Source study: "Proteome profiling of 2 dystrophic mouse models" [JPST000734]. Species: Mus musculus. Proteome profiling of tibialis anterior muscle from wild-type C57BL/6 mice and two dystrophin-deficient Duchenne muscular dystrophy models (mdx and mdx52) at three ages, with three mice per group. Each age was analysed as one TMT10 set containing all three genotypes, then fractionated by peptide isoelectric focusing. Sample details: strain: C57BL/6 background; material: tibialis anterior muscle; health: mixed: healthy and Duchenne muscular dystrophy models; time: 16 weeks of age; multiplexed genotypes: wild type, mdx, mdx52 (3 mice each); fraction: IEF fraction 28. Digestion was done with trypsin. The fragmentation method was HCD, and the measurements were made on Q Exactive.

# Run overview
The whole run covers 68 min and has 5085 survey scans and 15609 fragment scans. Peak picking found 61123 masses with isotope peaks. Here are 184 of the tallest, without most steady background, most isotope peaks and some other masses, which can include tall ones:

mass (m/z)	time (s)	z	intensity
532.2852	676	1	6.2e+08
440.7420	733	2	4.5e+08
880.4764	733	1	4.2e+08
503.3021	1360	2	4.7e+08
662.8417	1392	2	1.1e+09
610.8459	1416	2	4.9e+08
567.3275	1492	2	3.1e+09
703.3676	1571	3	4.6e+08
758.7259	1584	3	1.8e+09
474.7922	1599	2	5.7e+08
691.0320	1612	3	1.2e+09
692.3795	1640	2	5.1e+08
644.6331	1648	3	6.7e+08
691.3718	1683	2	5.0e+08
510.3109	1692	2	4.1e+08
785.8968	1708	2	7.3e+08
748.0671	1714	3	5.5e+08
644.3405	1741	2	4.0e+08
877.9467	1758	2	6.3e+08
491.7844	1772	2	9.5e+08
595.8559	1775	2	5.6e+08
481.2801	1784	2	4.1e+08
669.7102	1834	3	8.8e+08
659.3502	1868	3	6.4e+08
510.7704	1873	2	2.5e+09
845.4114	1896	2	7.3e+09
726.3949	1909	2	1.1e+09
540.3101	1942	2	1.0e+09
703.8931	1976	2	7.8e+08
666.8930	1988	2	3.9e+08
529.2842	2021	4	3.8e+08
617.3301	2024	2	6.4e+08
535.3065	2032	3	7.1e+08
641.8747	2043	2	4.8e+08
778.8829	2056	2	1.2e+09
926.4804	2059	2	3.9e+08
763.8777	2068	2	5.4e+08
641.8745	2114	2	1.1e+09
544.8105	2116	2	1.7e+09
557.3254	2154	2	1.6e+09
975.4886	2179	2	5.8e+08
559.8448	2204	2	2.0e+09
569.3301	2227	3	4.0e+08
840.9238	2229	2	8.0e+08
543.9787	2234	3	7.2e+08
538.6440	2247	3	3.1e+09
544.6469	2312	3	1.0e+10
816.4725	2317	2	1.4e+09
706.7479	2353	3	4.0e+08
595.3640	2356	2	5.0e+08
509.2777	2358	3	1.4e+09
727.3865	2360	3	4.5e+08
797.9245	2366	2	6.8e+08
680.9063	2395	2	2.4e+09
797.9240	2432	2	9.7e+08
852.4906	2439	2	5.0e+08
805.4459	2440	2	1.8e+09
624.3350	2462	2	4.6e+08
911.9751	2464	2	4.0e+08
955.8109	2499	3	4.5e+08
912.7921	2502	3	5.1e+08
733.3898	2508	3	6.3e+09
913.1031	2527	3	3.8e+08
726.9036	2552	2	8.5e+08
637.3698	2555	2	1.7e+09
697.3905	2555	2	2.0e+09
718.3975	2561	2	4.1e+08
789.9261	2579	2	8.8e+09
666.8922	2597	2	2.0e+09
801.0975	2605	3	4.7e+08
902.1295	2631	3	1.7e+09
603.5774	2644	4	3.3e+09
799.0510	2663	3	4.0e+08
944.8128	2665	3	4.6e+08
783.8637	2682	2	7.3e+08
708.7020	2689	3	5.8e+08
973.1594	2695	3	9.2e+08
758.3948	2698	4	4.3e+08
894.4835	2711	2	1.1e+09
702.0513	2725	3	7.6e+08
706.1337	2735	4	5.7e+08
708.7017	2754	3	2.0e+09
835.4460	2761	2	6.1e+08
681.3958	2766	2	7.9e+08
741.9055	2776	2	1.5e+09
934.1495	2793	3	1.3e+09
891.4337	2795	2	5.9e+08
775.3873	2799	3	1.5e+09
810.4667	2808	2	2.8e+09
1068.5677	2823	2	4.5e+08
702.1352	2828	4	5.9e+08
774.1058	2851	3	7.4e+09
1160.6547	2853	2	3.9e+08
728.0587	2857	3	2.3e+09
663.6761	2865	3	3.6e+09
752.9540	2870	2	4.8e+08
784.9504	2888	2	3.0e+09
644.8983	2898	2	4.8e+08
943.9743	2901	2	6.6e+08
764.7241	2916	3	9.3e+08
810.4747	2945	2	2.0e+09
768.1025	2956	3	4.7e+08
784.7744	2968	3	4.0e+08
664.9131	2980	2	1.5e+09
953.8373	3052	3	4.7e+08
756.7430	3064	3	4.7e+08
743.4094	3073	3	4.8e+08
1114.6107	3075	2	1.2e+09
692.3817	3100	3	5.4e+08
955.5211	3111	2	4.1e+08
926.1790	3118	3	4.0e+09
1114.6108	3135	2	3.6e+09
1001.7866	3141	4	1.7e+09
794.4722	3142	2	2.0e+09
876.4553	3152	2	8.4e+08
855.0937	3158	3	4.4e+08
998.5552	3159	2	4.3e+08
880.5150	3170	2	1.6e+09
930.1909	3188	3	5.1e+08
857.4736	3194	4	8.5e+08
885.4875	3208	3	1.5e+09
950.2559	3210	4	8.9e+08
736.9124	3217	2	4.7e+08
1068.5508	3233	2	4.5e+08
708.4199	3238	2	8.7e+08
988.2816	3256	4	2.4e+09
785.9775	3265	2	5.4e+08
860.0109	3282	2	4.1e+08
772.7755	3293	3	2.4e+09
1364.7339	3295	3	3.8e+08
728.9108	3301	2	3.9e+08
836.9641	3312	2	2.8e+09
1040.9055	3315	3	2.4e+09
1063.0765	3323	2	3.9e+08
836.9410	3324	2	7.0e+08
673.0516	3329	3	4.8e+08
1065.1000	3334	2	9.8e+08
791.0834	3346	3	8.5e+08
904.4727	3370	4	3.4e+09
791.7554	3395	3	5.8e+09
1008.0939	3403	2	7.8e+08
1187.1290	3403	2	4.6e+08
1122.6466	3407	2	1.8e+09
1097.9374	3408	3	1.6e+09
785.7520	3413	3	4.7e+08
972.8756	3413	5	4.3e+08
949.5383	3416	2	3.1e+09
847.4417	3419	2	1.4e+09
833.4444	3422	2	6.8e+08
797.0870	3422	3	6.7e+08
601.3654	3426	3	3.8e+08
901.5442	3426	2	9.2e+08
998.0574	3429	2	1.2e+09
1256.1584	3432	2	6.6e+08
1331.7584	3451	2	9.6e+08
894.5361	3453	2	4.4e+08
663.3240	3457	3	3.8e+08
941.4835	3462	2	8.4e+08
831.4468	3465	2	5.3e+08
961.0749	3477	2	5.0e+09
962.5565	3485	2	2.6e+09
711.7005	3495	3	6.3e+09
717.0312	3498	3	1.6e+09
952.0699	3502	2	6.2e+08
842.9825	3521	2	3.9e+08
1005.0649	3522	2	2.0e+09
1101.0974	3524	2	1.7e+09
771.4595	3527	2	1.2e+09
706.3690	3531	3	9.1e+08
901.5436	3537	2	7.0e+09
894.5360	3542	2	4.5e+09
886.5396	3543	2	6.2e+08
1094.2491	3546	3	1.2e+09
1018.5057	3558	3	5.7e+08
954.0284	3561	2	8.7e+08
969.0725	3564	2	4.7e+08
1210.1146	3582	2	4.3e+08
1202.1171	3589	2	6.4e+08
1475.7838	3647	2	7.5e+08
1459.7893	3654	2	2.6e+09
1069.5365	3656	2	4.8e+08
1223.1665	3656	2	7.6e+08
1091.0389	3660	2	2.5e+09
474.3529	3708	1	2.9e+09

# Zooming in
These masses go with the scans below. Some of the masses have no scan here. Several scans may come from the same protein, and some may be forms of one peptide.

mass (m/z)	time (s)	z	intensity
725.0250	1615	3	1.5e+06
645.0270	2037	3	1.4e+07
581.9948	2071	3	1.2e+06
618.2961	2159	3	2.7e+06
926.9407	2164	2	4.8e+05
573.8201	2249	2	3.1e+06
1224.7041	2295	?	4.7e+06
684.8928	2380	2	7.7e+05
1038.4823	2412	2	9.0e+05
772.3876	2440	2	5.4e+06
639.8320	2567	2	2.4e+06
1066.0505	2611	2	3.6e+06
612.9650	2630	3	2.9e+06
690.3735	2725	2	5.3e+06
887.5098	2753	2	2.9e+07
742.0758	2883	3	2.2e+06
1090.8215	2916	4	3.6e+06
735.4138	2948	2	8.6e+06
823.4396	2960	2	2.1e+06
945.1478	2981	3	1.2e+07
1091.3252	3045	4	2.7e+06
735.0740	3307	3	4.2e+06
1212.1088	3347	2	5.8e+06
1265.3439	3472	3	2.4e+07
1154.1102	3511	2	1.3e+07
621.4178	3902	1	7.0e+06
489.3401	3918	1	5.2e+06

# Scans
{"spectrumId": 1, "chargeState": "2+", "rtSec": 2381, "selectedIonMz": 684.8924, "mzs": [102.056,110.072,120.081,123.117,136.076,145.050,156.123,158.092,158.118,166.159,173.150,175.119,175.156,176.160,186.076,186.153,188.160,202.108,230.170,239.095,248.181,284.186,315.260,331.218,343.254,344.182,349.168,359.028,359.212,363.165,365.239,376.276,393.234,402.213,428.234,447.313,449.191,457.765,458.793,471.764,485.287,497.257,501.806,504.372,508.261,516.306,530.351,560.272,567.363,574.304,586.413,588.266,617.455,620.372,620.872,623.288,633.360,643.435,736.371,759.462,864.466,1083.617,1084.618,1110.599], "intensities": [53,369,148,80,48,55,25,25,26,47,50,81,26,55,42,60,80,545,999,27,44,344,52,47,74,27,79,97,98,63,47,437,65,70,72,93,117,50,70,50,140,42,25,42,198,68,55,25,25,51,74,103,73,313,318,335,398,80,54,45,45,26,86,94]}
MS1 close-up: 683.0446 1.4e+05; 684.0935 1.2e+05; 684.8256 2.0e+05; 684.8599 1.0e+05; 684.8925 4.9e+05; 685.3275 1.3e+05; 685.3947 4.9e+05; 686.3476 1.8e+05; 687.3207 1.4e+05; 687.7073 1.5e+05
Top hit: unidentified

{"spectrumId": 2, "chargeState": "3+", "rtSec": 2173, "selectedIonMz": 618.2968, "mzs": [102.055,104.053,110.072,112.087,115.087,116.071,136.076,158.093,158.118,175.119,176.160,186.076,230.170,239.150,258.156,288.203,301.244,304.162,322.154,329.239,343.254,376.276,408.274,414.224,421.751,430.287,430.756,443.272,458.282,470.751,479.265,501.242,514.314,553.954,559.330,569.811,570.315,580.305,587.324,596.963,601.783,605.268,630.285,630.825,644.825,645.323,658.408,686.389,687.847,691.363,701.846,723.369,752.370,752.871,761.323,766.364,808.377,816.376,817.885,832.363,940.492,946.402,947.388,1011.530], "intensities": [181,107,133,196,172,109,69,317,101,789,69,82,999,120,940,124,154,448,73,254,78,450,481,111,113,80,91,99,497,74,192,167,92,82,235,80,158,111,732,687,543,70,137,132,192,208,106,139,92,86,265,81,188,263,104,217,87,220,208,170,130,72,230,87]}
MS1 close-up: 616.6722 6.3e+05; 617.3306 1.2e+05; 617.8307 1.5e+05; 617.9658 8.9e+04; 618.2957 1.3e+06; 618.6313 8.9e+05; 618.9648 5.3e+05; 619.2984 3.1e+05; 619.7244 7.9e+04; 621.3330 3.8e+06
Top hit: (tmt)-VEEVRDAMENEM(ox)R (99%)
What each peak is: 175.119 y1 | 322.154 y2 | 329.239 b1 | 458.282 b2 | 587.324 b3 | 686.389 b4 | 421.751 b5^2 | 479.265 b6^2 | 580.305 b8^2 | 644.825 b9^2 | 701.846 b10^2 | 766.364 b11^2 | 158.093 y1-NH3 | 258.156 y2-CH4SO | 501.242 y4-CH4SO | 630.285 y5-CH4SO | 761.323 y6-CH4SO | 832.363 y7-CH4SO | 947.388 y8-CH4SO | 940.492 b6-NH3 | 470.751 b6-NH3^2 | 1011.530 b7-NH3 | 301.244 a1 | 430.287 a2 | 559.330 a3 | 596.963 prec-CH4SO^3 | 102.055 E immonium | 104.053 M immonium | 112.087 R-NH3 immonium | 230.170 whole tag | 645.323 b9^2 isotope

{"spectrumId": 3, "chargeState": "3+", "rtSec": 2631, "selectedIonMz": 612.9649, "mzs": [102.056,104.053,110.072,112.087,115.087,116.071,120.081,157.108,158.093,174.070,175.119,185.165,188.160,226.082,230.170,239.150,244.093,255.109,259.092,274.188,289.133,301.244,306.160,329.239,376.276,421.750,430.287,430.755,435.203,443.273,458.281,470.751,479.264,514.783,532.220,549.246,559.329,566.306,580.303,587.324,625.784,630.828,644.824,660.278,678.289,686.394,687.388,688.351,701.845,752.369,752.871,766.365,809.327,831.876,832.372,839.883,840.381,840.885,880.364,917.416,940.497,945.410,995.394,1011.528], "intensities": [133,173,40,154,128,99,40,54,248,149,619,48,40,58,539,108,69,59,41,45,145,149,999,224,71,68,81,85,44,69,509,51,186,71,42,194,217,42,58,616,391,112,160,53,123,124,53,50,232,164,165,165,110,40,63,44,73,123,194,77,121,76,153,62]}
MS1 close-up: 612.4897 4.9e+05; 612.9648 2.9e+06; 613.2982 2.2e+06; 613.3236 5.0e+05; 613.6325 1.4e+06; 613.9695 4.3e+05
Compared with scan 2, this peptide measures about 16.00 Da lighter. Shared peaks include that scan's b4, b5^2, b6^2, b8^2, b9^2, b10^2, b11^2 and y1. Shifted by that mass: scan 2's y2 to 306.160.
Top hit: (tmt)-VEEVRDAMENEMR (99%)
What each peak is: 175.119 y1 | 306.160 y2 | 435.203 y3 | 549.246 y4 | 678.289 y5 | 809.327 y6 | 880.364 y7 | 995.394 y8 | 625.784 y10^2 | 329.239 b1 | 458.281 b2 | 587.324 b3 | 686.394 b4 | 421.750 b5^2 | 479.264 b6^2 | 514.783 b7^2 | 580.303 b8^2 | 644.824 b9^2 | 701.845 b10^2 | 766.365 b11^2 | 157.108 y1-H2O | 158.093 y1-NH3 | 289.133 y2-NH3 | 532.220 y4-NH3 | 660.278 y5-H2O | 940.497 b6-NH3 | 470.751 b6-NH3^2 | 1011.528 b7-NH3 | 301.244 a1 | 430.287 a2 | 559.329 a3 | 226.082 int EN-H2O | 244.093 int EN | 259.092 int EE | 102.056 E immonium | 104.053 M immonium | 112.087 R-NH3 immonium | 230.170 whole tag

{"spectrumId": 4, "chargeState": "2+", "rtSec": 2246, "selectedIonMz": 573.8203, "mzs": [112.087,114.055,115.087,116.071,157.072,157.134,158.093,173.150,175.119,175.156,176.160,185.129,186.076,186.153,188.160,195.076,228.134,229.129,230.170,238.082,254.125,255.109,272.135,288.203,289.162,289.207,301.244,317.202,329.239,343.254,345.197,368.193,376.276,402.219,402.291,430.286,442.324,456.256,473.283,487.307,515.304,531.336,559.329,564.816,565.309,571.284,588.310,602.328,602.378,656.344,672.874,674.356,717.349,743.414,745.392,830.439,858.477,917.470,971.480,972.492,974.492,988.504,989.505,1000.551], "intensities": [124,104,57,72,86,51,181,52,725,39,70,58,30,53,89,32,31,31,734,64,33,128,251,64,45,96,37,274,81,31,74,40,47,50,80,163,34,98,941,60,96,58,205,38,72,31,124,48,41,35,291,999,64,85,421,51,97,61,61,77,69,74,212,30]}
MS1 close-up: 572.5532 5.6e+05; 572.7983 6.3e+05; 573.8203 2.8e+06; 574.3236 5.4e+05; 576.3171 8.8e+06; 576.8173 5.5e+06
Top hit: (tmt)-SLEDALNR (99%)
What each peak is: 175.119 y1 | 289.162 y2 | 473.283 y4 | 588.310 y5 | 717.349 y6 | 830.439 y7 | 317.202 b1 | 430.286 b2 | 559.329 b3 | 674.356 b4 | 745.392 b5 | 858.477 b6 | 158.093 y1-NH3 | 272.135 y2-NH3 | 456.256 y4-NH3 | 571.284 y5-NH3 | 656.344 b4-H2O | 289.207 a1 | 402.291 a2 | 531.336 a3 | 564.816 prec-H2O^2 | 565.309 prec-NH3^2 | 157.134 int AL-CO | 185.129 int AL | 228.134 int LN | 112.087 R-NH3 immonium | 230.170 whole tag

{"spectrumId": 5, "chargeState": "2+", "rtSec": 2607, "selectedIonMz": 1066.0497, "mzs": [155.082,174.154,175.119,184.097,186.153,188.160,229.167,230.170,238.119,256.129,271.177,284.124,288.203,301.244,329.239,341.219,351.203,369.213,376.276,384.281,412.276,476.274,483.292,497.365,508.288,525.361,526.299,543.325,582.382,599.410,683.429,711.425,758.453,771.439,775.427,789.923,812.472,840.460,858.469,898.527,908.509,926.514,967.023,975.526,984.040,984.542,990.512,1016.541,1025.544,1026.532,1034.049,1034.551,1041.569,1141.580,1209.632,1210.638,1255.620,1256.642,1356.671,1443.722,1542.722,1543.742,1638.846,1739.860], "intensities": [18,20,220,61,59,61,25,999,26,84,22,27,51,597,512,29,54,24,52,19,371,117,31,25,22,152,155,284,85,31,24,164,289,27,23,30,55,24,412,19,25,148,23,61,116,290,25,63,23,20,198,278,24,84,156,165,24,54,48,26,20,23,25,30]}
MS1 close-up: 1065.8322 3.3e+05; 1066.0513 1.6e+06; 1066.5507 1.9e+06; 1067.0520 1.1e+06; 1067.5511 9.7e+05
Top hit: (tmt)-VM(ox)LGETNPADSK(succ)PGTIR (90%)
What each peak is: 175.119 y1 | 288.203 y2 | 543.325 y5 | 771.439 y6 | 858.469 y7 | 1141.580 y10 | 1255.620 y11 | 1356.671 y12 | 329.239 b1 | 476.274 b2 | 775.427 b5 | 990.512 b7 | 271.177 y2-NH3 | 526.299 y5-NH3 | 840.460 y7-H2O | 412.276 b2-CH4SO | 525.361 b3-CH4SO | 582.382 b4-CH4SO | 711.425 b5-CH4SO | 812.472 b6-CH4SO | 926.514 b7-CH4SO | 1209.632 b10-CH4SO | 301.244 a1 | 1034.049 prec-CH4SO^2 | 238.119 int PGT-H2O | 256.129 int PGT | 284.124 int PAD | 369.213 int PGTI | 230.170 whole tag | 1034.551 prec-CH4SO^2 isotope | 1210.638 b10-CH4SO isotope

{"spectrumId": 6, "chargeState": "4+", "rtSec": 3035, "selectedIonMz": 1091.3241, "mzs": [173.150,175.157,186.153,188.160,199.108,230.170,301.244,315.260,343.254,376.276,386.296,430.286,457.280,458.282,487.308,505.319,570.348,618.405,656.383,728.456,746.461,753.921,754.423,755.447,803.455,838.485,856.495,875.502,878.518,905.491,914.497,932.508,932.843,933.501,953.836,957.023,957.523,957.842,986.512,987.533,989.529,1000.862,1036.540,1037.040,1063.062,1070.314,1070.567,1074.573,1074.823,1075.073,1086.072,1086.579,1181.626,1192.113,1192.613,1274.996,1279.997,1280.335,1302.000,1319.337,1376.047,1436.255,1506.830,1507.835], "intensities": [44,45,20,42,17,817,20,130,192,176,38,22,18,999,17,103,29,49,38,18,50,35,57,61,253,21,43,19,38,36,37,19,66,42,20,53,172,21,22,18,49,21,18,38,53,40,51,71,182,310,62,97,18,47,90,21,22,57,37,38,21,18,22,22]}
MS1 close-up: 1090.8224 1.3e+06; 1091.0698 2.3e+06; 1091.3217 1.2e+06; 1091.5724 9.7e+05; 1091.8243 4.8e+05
Top hit: (tmt)-IDPTVTMM(ox)QVEEK(tmt)PDVTYSDVGGC(cam)K(tmt)EQIEK(tmt) as its M+3 isotope (80%); or (tmt)-IDPTVTM(ox)MQVEEK(tmt)PDVTYSDVGGC(cam)K(tmt)EQIEK(tmt) as its M+3 isotope (15%)
What each peak is, taking the likeliest candidate: 376.276 y1 | 505.319 y2 | 618.405 y3 | 746.461 y4 | 875.502 y5 | 1506.830 y9 | 753.921 y9^2 | 803.455 y10^2 | 1036.540 y14^2 | 1086.072 y15^2 | 1192.113 y17^2 | 343.254 b1 | 458.282 b2 | 656.383 b4 | 755.447 b5 | 856.495 b6 | 987.533 b7 | 487.308 y2-H2O | 728.456 y4-H2O | 838.485 b6-H2O | 315.260 a1 | 430.286 a2 | 1074.573 prec-CH4SO^4 | 199.108 int PT | 570.348 int K(tmt)PD | 230.170 whole tag | 754.423 y9^2 isotope | 1037.040 y14^2 isotope | 1074.823 prec-CH4SO^4 isotope | 1075.073 prec-CH4SO^4 2nd isotope | 1086.579 y15^2 isotope | 1192.613 y17^2 isotope | 1507.835 y9 isotope

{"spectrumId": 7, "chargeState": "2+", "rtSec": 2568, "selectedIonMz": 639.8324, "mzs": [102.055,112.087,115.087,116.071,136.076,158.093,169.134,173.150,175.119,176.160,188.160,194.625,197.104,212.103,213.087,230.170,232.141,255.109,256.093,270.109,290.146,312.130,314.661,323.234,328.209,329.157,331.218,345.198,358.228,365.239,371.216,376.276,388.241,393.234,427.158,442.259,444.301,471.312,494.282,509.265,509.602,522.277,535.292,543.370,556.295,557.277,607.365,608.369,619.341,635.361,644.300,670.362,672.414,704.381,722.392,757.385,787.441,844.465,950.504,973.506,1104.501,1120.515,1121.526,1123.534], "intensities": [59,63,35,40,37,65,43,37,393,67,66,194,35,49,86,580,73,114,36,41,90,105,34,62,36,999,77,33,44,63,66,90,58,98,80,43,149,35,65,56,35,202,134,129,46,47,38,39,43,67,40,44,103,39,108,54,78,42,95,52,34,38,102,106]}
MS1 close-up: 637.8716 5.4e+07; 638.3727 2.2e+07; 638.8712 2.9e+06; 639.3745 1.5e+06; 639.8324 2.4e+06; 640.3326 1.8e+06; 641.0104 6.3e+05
Top hit: unassigned

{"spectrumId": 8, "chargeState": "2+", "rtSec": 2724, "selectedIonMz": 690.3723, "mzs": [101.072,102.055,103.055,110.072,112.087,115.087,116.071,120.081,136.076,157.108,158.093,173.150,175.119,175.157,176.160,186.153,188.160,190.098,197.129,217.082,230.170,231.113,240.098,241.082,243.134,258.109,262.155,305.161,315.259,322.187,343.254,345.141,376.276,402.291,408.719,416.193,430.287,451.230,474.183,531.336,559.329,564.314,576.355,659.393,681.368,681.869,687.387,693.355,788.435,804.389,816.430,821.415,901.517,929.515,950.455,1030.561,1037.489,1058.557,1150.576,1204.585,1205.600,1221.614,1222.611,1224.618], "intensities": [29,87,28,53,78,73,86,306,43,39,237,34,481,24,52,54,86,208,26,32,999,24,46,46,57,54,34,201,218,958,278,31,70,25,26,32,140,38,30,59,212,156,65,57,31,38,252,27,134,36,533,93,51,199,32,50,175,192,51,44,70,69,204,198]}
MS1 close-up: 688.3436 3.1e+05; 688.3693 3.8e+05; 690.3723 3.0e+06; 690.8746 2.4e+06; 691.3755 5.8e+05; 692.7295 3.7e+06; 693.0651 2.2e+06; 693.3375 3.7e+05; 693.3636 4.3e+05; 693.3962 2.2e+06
Top hit: (tmt)-LSEQELEFR (99%)
What each peak is: 175.119 y1 | 322.187 y2 | 451.230 y3 | 564.314 y4 | 693.355 y5 | 821.415 y6 | 950.455 y7 | 1037.489 y8 | 343.254 b1 | 430.287 b2 | 559.329 b3 | 687.387 b4 | 816.430 b5 | 929.515 b6 | 1058.557 b7 | 157.108 y1-H2O | 158.093 y1-NH3 | 305.161 y2-NH3 | 804.389 y6-NH3 | 315.259 a1 | 402.291 a2 | 531.336 a3 | 659.393 a4 | 788.435 a5 | 901.517 a6 | 1030.561 a7 | 681.368 prec-H2O^2 | 217.082 int SE | 240.098 int EQ-H2O | 243.134 int EL | 258.109 int EQ | 345.141 int SEQ | 474.183 int SEQE | 101.072 Q immonium | 102.055 E immonium | 112.087 R-NH3 immonium | 120.081 F immonium | 230.170 whole tag | 681.869 prec-H2O^2 isotope

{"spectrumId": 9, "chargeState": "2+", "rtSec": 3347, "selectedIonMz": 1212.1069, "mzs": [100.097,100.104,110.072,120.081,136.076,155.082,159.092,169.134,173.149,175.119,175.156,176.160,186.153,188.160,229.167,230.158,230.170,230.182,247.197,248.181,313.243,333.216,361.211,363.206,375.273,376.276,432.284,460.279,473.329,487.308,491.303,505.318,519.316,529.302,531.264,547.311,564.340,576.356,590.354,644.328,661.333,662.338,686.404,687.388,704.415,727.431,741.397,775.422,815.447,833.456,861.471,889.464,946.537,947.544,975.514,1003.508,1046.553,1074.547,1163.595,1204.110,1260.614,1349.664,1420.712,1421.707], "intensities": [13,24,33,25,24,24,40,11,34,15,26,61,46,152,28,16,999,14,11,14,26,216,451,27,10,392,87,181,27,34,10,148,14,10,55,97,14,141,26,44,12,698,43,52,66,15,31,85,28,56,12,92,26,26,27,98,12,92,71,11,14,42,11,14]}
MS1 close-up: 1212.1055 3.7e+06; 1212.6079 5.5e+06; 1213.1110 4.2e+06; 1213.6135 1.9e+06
Top hit: (tmt)-MVSDINNAWGC(cam)LEQAEK(tmt) (99%)
What each peak is: 376.276 y1 | 505.318 y2 | 576.356 y3 | 704.415 y4 | 833.456 y5 | 946.537 y6 | 1163.595 y8 | 1349.664 y9 | 1420.712 y10 | 361.211 b1 | 460.279 b2 | 547.311 b3 | 662.338 b4 | 775.422 b5 | 889.464 b6 | 1003.508 b7 | 1074.547 b8 | 1260.614 b9 | 487.308 y2-H2O | 686.404 y4-H2O | 687.388 y4-NH3 | 815.447 y5-H2O | 529.302 b3-H2O | 644.328 b4-H2O | 333.216 a1 | 432.284 a2 | 519.316 a3 | 861.471 a6 | 975.514 a7 | 1046.553 a8 | 159.092 W immonium | 230.170 whole tag | 947.544 y6 isotope | 1421.707 y10 isotope

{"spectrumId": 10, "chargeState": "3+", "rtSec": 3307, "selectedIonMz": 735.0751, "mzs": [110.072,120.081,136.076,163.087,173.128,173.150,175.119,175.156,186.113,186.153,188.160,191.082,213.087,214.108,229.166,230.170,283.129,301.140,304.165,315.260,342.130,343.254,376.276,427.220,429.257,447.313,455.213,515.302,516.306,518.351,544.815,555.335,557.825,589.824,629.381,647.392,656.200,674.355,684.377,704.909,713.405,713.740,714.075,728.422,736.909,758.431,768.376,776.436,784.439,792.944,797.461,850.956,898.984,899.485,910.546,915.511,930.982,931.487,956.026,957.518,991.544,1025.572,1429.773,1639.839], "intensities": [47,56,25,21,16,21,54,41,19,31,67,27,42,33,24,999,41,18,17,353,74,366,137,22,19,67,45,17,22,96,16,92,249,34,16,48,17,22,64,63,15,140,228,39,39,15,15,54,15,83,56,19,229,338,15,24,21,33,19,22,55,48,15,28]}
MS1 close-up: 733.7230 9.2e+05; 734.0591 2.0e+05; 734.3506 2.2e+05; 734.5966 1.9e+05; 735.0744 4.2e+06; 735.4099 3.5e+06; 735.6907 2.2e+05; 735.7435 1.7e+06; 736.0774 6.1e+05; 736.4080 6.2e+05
Top hit: (tmt)-IPDEIIDM(ox)VREEAAK(tmt) (99%)
What each peak is: 376.276 y1 | 447.313 y2 | 518.351 y3 | 647.392 y4 | 776.436 y5 | 516.306 y7^2 | 589.824 y8^2 | 930.982 y14^2 | 343.254 b1 | 555.335 b3 | 684.377 b4 | 797.461 b5 | 910.546 b6 | 1025.572 b7 | 629.381 y4-H2O | 758.431 y5-H2O | 915.511 y6-NH3 | 557.825 y8-CH4SO^2 | 898.984 y14-CH4SO^2 | 315.260 a1 | 713.740 prec-CH4SO^3 | 342.130 int PDE | 455.213 int PDEI | 230.170 whole tag | 714.075 prec-CH4SO^3 isotope | 899.485 y14-CH4SO^2 isotope | 931.487 y14^2 isotope

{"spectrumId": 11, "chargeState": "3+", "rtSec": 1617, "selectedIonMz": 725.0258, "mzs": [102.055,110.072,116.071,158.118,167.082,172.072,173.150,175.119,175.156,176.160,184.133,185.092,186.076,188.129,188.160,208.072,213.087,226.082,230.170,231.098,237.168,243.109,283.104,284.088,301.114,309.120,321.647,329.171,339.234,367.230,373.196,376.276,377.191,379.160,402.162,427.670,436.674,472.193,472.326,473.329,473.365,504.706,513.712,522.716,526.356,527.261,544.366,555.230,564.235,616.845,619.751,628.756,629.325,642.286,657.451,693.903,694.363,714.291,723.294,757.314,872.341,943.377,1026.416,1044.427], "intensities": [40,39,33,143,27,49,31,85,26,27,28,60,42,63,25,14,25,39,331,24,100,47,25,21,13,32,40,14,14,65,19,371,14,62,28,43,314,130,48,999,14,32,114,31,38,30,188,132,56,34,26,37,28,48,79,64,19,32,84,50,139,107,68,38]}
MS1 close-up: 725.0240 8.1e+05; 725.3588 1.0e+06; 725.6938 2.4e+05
Top hit: (tmt)-HC(cam)DDDATTENGALAPK(tmt) (99%)
What each peak is: 376.276 y1 | 473.329 y2 | 237.168 y2^2 | 544.366 y3 | 657.451 y4 | 367.230 b1 | 527.261 b2 | 642.286 b3 | 321.647 b3^2 | 757.314 b4 | 379.160 b4^2 | 872.341 b5 | 436.674 b5^2 | 943.377 b6 | 472.193 b6^2 | 1044.427 b7 | 522.716 b7^2 | 723.294 b11^2 | 526.356 y3-H2O | 427.670 b5-H2O^2 | 1026.416 b7-H2O | 513.712 b7-H2O^2 | 564.235 b8-H2O^2 | 628.756 b9-H2O^2 | 714.291 b11-H2O^2 | 339.234 a1 | 172.072 int NG | 213.087 int TE-H2O | 231.098 int TE | 243.109 int NGA | 283.104 int ENG-H2O | 301.114 int ENG | 402.162 int TENG | 102.055 E immonium | 110.072 H immonium | 230.170 whole tag

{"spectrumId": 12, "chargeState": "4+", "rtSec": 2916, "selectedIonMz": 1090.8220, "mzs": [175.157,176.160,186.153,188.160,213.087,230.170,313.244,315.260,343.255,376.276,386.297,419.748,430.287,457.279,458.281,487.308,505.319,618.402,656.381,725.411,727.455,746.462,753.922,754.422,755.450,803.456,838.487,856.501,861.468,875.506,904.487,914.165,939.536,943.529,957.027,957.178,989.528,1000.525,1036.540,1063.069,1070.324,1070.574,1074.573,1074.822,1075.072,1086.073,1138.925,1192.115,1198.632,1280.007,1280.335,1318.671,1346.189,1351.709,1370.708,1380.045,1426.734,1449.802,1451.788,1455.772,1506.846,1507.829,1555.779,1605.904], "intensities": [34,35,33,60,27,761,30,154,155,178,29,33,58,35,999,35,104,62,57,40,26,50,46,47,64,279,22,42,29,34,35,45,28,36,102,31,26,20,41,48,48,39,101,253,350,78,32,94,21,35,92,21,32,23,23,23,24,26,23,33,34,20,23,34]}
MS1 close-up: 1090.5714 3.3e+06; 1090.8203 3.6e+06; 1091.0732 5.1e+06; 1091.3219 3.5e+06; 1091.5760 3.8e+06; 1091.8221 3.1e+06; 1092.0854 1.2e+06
Top hit: (tmt)-IDPTVTM(ox)MQVEEK(tmt)PDVTYSDVGGC(cam)K(tmt)EQIEK(tmt) as its M+1 isotope (50%); or (tmt)-IDPTVTMM(ox)QVEEK(tmt)PDVTYSDVGGC(cam)K(tmt)EQIEK(tmt) as its M+1 isotope (45%)
What each peak is, taking the likeliest candidate: 376.276 y1 | 505.319 y2 | 618.402 y3 | 746.462 y4 | 875.506 y5 | 1449.802 y8 | 725.411 y8^2 | 1506.846 y9 | 753.922 y9^2 | 1605.904 y10 | 803.456 y10^2 | 904.487 y12^2 | 1036.540 y14^2 | 1086.073 y15^2 | 1192.115 y17^2 | 914.165 y18^3 | 957.178 y19^3 | 343.255 b1 | 458.281 b2 | 656.381 b4 | 755.450 b5 | 856.501 b6 | 487.308 y2-H2O | 838.487 b6-H2O | 939.536 b7-CH4SO | 1070.574 b8-CH4SO | 1198.632 b9-CH4SO | 1555.779 b12-CH4SO | 315.260 a1 | 430.287 a2 | 727.455 a5 | 1074.573 prec-CH4SO^4 | 213.087 int DP | 230.170 whole tag | 754.422 y9^2 isotope | 1074.822 prec-CH4SO^4 isotope | 1075.072 prec-CH4SO^4 2nd isotope

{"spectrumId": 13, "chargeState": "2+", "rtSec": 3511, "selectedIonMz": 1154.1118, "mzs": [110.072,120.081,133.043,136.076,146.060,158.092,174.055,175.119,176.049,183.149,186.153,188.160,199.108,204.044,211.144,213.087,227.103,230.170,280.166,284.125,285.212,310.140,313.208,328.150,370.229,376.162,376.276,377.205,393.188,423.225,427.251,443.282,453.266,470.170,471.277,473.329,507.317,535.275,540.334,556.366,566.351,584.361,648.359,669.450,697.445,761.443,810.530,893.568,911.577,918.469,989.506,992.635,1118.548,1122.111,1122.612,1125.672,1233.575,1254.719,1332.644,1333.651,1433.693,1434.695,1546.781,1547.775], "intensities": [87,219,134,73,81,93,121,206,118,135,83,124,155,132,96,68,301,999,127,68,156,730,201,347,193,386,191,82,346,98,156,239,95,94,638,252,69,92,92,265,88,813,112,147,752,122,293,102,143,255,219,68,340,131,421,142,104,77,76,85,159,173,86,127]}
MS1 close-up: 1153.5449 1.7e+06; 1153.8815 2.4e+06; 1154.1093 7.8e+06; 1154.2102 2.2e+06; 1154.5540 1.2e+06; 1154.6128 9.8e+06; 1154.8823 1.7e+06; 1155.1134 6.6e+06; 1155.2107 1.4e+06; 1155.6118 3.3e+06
Top hit: (tmt)-M(ox)GTLLLTVDEAPLSVEW(diox)R (90%)
What each peak is: 175.119 y1 | 393.188 y2 | 918.469 y7 | 989.506 y8 | 1118.548 y9 | 1233.575 y10 | 1332.644 y11 | 1433.693 y12 | 1546.781 y13 | 377.205 b1 | 535.275 b3 | 648.359 b4 | 761.443 b5 | 158.092 y1-NH3 | 376.162 y2-NH3 | 370.229 b2-CH4SO | 471.277 b3-CH4SO | 584.361 b4-CH4SO | 697.445 b5-CH4SO | 810.530 b6-CH4SO | 911.577 b7-CH4SO | 1125.672 b9-CH4SO | 1254.719 b10-CH4SO | 1122.111 prec-CH4SO^2 | 230.170 whole tag | 1333.651 y11 isotope | 1434.695 y12 isotope | 1547.775 y13 isotope

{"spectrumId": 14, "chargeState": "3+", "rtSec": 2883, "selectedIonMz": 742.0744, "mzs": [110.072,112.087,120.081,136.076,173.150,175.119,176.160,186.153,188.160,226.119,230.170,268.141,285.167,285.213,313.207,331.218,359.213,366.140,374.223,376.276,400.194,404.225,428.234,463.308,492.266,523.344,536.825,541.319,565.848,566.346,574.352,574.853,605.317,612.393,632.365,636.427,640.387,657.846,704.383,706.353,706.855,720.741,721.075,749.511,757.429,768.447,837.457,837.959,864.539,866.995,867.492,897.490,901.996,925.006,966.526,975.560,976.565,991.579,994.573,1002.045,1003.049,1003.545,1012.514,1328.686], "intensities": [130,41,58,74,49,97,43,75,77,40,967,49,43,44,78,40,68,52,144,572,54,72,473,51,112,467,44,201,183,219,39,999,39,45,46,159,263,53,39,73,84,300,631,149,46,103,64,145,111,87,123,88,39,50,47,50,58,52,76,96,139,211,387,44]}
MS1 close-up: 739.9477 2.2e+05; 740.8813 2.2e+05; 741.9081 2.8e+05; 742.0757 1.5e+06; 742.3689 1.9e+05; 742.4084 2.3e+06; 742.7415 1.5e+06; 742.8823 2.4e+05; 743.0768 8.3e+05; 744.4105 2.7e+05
Top hit: (tmt)-M(ox)DLVQEDQRDLIFK(tmt) (99%)
What each peak is: 376.276 y1 | 523.344 y2 | 636.427 y3 | 749.511 y4 | 864.539 y5 | 574.853 y7^2 | 632.365 y8^2 | 866.995 y12^2 | 605.317 b3 | 704.383 b4 | 565.848 y7-H2O^2 | 566.346 y7-NH3^2 | 428.234 b2-CH4SO | 541.319 b3-CH4SO | 640.387 b4-CH4SO | 768.447 b5-CH4SO | 897.490 b6-CH4SO | 1012.514 b7-CH4SO | 720.741 prec-CH4SO^3 | 400.194 int DQR | 112.087 R-NH3 immonium | 120.081 F immonium | 230.170 whole tag | 721.075 prec-CH4SO^3 isotope | 867.492 y12^2 isotope

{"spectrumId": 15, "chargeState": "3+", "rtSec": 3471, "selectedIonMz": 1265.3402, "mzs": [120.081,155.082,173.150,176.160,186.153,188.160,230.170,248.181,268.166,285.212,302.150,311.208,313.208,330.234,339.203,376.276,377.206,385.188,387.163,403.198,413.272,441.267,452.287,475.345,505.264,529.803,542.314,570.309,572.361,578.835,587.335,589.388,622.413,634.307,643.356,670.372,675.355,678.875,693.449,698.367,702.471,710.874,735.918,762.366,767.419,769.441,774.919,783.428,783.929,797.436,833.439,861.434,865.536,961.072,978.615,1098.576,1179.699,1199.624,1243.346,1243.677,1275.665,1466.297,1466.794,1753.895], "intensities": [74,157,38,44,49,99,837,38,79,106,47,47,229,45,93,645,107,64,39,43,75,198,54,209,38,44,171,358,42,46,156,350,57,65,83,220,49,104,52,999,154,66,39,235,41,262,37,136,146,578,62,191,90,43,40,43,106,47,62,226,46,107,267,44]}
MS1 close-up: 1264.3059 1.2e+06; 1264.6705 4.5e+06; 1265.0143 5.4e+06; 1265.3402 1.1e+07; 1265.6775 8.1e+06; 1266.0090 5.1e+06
Top hit: (tmt)-M(ox)QEQVPGFTPGLAILQVGDRDDSNLYINVK(tmt) as its M+2 isotope (80%); or (tmt)-M(ox)QEQVPGFTPGLAILQ(deam)VGDRDDSNLYINVK(tmt) as its M+1 isotope (5%)
What each peak is, taking the likeliest candidate: 376.276 y1 | 475.345 y2 | 589.388 y3 | 702.471 y4 | 865.536 y5 | 978.615 y6 | 1179.699 y8 | 783.428 y11^2 | 1466.297 y25^2 | 377.206 b1 | 505.264 b2 | 634.307 b3 | 762.366 b4 | 861.434 b5 | 572.361 y3-NH3 | 774.919 y11-NH3^2 | 441.267 b2-CH4SO | 570.309 b3-CH4SO | 698.367 b4-CH4SO | 797.436 b5-CH4SO | 1098.576 b8-CH4SO | 1199.624 b9-CH4SO | 1466.794 b12-CH4SO | 833.439 a5 | 1243.346 prec-CH4SO^3 | 268.166 int PGL | 302.150 int PGF | 339.203 int PGLA | 387.163 int DRD | 403.198 int PGFT | 452.287 int PGLAI | 120.081 F immonium | 230.170 whole tag | 783.929 y11^2 isotope | 1243.677 prec-CH4SO^3 isotope

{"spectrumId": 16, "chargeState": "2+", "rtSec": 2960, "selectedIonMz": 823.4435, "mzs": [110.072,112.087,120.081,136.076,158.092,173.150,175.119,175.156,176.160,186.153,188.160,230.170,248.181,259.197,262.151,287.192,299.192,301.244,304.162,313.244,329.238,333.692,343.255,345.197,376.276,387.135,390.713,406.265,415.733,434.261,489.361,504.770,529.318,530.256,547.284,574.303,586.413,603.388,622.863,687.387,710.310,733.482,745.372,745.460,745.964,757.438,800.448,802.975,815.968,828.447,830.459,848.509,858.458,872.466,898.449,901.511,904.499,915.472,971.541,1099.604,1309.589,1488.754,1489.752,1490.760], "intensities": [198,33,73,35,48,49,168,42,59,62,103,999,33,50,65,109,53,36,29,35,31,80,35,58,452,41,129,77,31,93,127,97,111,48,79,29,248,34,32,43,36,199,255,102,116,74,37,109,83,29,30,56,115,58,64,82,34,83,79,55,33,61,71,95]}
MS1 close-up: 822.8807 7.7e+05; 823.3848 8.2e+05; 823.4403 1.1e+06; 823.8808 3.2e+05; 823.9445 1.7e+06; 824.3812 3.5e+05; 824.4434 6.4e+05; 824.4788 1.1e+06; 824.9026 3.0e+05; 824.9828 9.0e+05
Top hit: (tmt)-GFVD(-h2o)DIIQPSSTR (45%); or (tmt)-GFVDD(-h2o)IIQPSSTR (45%)
What each peak is, taking the likeliest candidate: 175.119 y1 | 547.284 y5 | 901.511 y8 | 287.192 b1 | 434.261 b2 | 745.372 b5 | 858.458 b6 | 971.541 b7 | 1099.604 b8 | 158.092 y1-NH3 | 530.256 y5-NH3 | 259.197 a1 | 406.265 a2 | 830.459 a6 | 112.087 R-NH3 immonium | 120.081 F immonium | 230.170 whole tag

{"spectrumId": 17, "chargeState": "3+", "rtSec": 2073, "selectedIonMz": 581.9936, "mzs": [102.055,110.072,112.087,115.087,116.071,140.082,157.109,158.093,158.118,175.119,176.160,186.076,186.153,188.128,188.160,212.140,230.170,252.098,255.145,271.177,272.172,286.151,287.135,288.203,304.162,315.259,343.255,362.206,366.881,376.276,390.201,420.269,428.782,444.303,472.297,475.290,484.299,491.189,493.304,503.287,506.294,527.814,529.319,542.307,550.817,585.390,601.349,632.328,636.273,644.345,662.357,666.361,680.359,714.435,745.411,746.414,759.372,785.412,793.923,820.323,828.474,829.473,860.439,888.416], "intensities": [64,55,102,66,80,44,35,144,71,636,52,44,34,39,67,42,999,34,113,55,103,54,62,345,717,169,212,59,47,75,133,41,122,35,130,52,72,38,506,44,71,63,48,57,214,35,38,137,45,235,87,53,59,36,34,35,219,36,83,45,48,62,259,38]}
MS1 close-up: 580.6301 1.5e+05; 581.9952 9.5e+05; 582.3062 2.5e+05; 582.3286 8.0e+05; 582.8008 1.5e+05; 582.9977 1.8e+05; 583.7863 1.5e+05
Top hit: (tmt)-IEGDN(deam)ENK(tmt)LPR (99%)
What each peak is: 175.119 y1 | 272.172 y2 | 428.782 y5^2 | 493.304 y6^2 | 550.817 y7^2 | 343.255 b1 | 472.297 b2 | 529.319 b3 | 644.345 b4 | 759.372 b5 | 888.416 b6 | 680.359 b8^2 | 157.109 y1-H2O | 158.093 y1-NH3 | 255.145 y2-NH3 | 420.269 y5-NH3^2 | 484.299 y6-H2O^2 | 542.307 y7-NH3^2 | 315.259 a1 | 444.303 a2 | 585.390 int NK(tmt)L | 601.349 int ENK(tmt) | 714.435 int ENK(tmt)L | 102.055 E immonium | 112.087 R-NH3 immonium | 230.170 whole tag

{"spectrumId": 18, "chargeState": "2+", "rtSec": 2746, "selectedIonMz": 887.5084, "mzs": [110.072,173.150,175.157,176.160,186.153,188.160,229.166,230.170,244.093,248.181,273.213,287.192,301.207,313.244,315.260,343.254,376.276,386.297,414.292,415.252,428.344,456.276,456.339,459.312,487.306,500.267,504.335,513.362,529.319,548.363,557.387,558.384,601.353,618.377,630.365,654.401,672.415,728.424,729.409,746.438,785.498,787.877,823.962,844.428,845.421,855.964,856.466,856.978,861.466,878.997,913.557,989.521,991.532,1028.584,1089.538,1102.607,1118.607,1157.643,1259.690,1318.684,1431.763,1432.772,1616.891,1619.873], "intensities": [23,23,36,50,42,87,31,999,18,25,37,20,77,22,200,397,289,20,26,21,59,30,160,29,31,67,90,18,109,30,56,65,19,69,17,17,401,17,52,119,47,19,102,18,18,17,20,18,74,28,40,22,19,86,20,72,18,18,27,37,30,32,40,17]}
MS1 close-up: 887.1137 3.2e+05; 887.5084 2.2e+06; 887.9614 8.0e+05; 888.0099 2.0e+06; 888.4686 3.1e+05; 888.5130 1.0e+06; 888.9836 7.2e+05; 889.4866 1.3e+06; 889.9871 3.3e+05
Top hit: (tmt)-LITDLQDQNQK(tmt) (99%)
What each peak is: 376.276 y1 | 504.335 y2 | 618.377 y3 | 746.438 y4 | 861.466 y5 | 989.521 y6 | 1102.607 y7 | 1318.684 y9 | 1431.763 y10 | 343.254 b1 | 456.339 b2 | 557.387 b3 | 672.415 b4 | 785.498 b5 | 913.557 b6 | 1028.584 b7 | 487.306 y2-NH3 | 601.353 y3-NH3 | 728.424 y4-H2O | 729.409 y4-NH3 | 654.401 b4-H2O | 315.260 a1 | 428.344 a2 | 878.997 prec-NH3^2 | 244.093 int QD | 230.170 whole tag | 1432.772 y10 isotope

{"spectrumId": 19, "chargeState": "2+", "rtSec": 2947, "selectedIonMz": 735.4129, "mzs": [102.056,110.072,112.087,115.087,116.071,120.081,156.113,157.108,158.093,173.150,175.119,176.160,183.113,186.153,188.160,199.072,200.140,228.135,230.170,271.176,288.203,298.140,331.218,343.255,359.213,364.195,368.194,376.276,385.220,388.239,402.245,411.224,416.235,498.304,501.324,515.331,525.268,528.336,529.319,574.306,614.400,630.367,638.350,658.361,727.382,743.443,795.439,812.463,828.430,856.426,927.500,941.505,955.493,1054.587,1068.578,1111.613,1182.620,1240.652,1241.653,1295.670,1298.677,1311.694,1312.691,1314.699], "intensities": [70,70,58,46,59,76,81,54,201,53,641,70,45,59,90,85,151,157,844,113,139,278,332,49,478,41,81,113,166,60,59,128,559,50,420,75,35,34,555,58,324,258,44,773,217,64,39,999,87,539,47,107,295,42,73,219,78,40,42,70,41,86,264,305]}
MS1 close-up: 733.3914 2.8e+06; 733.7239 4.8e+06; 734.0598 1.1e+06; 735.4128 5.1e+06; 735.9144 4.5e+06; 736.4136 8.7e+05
Top hit: (tmt)-EGIEW(kyn)M(ox)VK(tmt) (55%)
What each peak is: 376.276 y1 | 941.505 y5 | 1054.587 y6 | 1111.613 y7 | 359.213 b1 | 416.235 b2 | 529.319 b3 | 658.361 b4 | 331.218 a1 | 388.239 a2 | 501.324 a3 | 630.367 a4 | 102.056 E immonium | 230.170 whole tag

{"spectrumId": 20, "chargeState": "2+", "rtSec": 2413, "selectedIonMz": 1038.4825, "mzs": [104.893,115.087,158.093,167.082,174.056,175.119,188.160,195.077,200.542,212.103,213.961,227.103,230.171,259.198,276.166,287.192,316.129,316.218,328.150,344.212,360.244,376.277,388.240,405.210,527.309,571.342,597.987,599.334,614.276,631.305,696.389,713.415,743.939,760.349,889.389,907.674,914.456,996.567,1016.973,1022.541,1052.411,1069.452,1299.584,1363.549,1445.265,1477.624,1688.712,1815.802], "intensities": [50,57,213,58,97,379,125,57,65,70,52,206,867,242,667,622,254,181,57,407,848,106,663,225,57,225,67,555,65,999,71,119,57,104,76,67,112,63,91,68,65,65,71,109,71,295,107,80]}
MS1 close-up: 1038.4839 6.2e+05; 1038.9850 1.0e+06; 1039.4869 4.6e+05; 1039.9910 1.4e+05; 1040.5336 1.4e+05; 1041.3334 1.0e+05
Top hit: (tmt)-GTPNPW(diox)LC(cam)EEPEETR (90%)
What each peak is: 175.119 y1 | 276.166 y2 | 405.210 y3 | 631.305 y5 | 760.349 y6 | 889.389 y7 | 1477.624 y11 | 1688.712 y13 | 287.192 b1 | 388.240 b2 | 599.334 b4 | 696.389 b5 | 914.456 b6 | 158.093 y1-NH3 | 614.276 y5-NH3 | 1363.549 y10-NH3 | 1299.584 b9-NH3 | 259.198 a1 | 360.244 a2 | 571.342 a4 | 212.103 int PN | 227.103 int EP | 316.129 int PW(diox) | 230.171 whole tag

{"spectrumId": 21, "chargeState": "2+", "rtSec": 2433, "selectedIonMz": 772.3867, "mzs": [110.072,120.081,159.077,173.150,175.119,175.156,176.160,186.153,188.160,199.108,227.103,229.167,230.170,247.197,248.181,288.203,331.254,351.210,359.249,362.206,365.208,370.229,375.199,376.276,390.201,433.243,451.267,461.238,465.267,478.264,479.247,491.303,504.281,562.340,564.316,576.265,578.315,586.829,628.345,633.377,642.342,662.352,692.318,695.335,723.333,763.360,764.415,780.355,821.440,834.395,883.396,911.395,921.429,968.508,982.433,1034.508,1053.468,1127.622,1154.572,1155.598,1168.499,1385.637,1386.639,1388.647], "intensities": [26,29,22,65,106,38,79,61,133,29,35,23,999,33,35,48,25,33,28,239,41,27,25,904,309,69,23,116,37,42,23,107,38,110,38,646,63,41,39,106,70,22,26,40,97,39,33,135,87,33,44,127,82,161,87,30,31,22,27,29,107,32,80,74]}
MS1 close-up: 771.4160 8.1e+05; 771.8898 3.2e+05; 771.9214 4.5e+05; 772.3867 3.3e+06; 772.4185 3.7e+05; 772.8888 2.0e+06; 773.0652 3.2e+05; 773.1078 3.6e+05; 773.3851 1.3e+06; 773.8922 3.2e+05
Top hit: (tmt)-C(cam)ADFGMAADK(tmt) (99%)
What each peak is: 376.276 y1 | 491.303 y2 | 562.340 y3 | 633.377 y4 | 764.415 y5 | 821.440 y6 | 968.508 y7 | 1154.572 y9 | 390.201 b1 | 461.238 b2 | 576.265 b3 | 723.333 b4 | 780.355 b5 | 911.395 b6 | 982.433 b7 | 1053.468 b8 | 1168.499 b9 | 359.249 y1-NH3 | 362.206 a1 | 433.243 a2 | 695.335 a4 | 883.396 a6 | 120.081 F immonium | 230.170 whole tag
Likely interfering peptide: (tmt)-DRVEISPEQLSAASTEAER (3+), giving 175.119 y1 | 375.199 y3 | 692.318 y6 | 763.360 y7 | 834.395 y8 | 921.429 y9 | 1034.508 y10

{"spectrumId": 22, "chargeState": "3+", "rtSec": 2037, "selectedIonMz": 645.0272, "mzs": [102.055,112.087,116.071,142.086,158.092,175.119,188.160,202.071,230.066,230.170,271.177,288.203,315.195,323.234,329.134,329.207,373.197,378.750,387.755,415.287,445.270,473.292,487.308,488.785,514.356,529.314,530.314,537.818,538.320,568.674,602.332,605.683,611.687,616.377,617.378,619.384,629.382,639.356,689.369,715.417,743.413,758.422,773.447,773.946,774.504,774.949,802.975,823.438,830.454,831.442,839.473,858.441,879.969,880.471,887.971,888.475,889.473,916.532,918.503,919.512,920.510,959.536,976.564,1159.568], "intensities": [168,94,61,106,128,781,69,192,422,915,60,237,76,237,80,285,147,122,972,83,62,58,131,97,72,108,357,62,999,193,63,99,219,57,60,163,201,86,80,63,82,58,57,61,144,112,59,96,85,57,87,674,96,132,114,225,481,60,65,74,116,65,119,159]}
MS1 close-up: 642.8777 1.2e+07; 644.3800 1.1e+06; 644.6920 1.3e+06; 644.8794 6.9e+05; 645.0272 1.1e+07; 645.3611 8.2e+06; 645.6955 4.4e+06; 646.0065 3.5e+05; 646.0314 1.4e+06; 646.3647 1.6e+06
Top hit: (tmt)-EVGK(succ)DVSDEK(tmt)LR (90%)
What each peak is: 175.119 y1 | 288.203 y2 | 323.234 y3^2 | 774.504 y4 | 387.755 y4^2 | 445.270 y5^2 | 976.564 y6 | 488.785 y6^2 | 538.320 y7^2 | 743.413 b4 | 858.441 b5 | 1159.568 b8 | 823.438 b10^2 | 158.092 y1-NH3 | 271.177 y2-NH3 | 378.750 y4-H2O^2 | 959.536 y6-NH3 | 529.314 y7-H2O^2 | 487.308 a3 | 715.417 a4 | 639.356 prec-NH3^3 | 602.332 int DEK(tmt) | 689.369 int SDEK(tmt) | 102.055 E immonium | 112.087 R-NH3 immonium | 230.170 whole tag

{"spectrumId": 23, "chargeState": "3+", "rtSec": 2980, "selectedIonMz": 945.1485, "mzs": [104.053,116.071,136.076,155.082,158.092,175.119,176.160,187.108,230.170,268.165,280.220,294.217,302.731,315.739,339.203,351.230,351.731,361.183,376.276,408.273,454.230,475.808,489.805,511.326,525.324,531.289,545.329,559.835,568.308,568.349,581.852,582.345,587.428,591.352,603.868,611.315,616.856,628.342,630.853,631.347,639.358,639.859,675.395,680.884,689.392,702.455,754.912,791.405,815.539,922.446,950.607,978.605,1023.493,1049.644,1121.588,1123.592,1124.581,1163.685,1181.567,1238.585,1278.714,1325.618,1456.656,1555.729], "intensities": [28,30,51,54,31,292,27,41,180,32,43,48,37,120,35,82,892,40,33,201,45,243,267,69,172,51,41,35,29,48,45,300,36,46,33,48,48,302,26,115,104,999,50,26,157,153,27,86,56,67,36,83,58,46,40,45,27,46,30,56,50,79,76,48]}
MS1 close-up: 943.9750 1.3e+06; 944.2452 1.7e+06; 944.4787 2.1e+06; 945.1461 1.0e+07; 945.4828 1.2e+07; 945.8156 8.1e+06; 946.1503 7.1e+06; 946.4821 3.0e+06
Top hit: (tmt)-K(tmt)DLYANN(deam)VMSGGTTMYPGIADR (99%)
What each peak is: 175.119 y1 | 361.183 y3 | 531.289 y5 | 628.342 y6 | 791.405 y7 | 922.446 y8 | 1023.493 y9 | 1181.567 y11 | 1238.585 y12 | 1325.618 y13 | 1456.656 y14 | 1555.729 y15 | 587.428 b1 | 294.217 b1^2 | 702.455 b2 | 351.731 b2^2 | 815.539 b3 | 408.273 b3^2 | 978.605 b4 | 489.805 b4^2 | 1049.644 b5 | 525.324 b5^2 | 1163.685 b6 | 582.345 b6^2 | 1278.714 b7 | 639.859 b7^2 | 689.392 b8^2 | 754.912 b9^2 | 158.092 y1-NH3 | 611.315 y6-NH3 | 630.853 b7-H2O^2 | 631.347 b7-NH3^2 | 680.884 b8-NH3^2 | 950.607 a4 | 155.082 int PG | 268.165 int PGI | 339.203 int PGIA | 454.230 int PGIAD | 104.053 M immonium | 136.076 Y immonium | 230.170 whole tag

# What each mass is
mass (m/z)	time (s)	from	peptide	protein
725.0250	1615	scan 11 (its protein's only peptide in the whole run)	(tmt)-HC(cam)DDDATTENGALAPK(tmt)	Znf24 (rests on one peptide)
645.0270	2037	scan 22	(tmt)-EVGK(succ)DVSDEK(tmt)LR	Cs
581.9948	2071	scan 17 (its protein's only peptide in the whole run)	(tmt)-IEGDN(deam)ENK(tmt)LPR	Fxr1 (rests on one peptide)
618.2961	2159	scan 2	(tmt)-VEEVRDAMENEM(ox)R	Immt
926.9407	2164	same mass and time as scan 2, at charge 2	(tmt)-VEEVRDAMENEM(ox)R	Immt
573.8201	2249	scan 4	(tmt)-SLEDALNR	Immt
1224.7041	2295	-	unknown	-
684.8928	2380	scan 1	unknown	-
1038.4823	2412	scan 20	(tmt)-GTPNPW(diox)LC(cam)EEPEETR	Stx8
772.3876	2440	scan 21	(tmt)-C(cam)ADFGMAADK(tmt)	Pccb
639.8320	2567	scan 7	unknown	-
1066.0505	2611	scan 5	(tmt)-VM(ox)LGETNPADSK(succ)PGTIR	Nme1 (or a close relative)
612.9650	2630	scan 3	(tmt)-VEEVRDAMENEMR	Immt
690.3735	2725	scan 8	(tmt)-LSEQELEFR	Immt
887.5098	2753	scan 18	(tmt)-LITDLQDQNQK(tmt)	Kif5b
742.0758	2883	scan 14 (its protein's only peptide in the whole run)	(tmt)-M(ox)DLVQEDQRDLIFK(tmt)	Rraga (or a close relative) (rests on one peptide)
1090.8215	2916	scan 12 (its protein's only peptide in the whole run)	(tmt)-IDPTVTM(ox)MQVEEK(tmt)PDVTYSDVGGC(cam)K(tmt)EQIEK(tmt) as its M+1 isotope (site uncertain)	Psmc2 (rests on one peptide)
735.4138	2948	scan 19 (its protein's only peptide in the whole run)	(tmt)-EGIEW(kyn)M(ox)VK(tmt) (uncertain)	Arfrp1, if the peptide is right (rests on one peptide)
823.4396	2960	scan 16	(tmt)-GFVD(-h2o)DIIQPSSTR (site uncertain)	Pccb
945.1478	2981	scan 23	(tmt)-K(tmt)DLYANN(deam)VMSGGTTMYPGIADR	Acta1
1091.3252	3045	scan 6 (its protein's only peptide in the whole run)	(tmt)-IDPTVTMM(ox)QVEEK(tmt)PDVTYSDVGGC(cam)K(tmt)EQIEK(tmt) as its M+3 isotope (site uncertain)	Psmc2 (rests on one peptide)
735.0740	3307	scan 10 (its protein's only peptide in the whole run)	(tmt)-IPDEIIDM(ox)VREEAAK(tmt)	Lsm4 (rests on one peptide)
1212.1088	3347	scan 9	(tmt)-MVSDINNAWGC(cam)LEQAEK(tmt)	Actn1
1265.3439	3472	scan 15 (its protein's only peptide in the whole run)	(tmt)-M(ox)QEQVPGFTPGLAILQVGDRDDSNLYINVK(tmt) as its M+2 isotope (uncertain)	Mthfd1 (rests on one peptide)
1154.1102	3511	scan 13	(tmt)-M(ox)GTLLLTVDEAPLSVEW(diox)R	Rabggta
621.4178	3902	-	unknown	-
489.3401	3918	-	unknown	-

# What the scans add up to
- Scans 2, 3, 4 and 8: 3 peptides of MICOS complex subunit Mic60 (Immt, Q8CAQ8). These scans cover residues 222-229, 467-479 and 516-524 of its 757 residues.
- Scans 16 and 21: 2 peptides of Propionyl-CoA carboxylase beta chain, mitochondrial (Pccb, Q99MN9). These scans cover residues 92-101 and 502-514 of its 541 residues.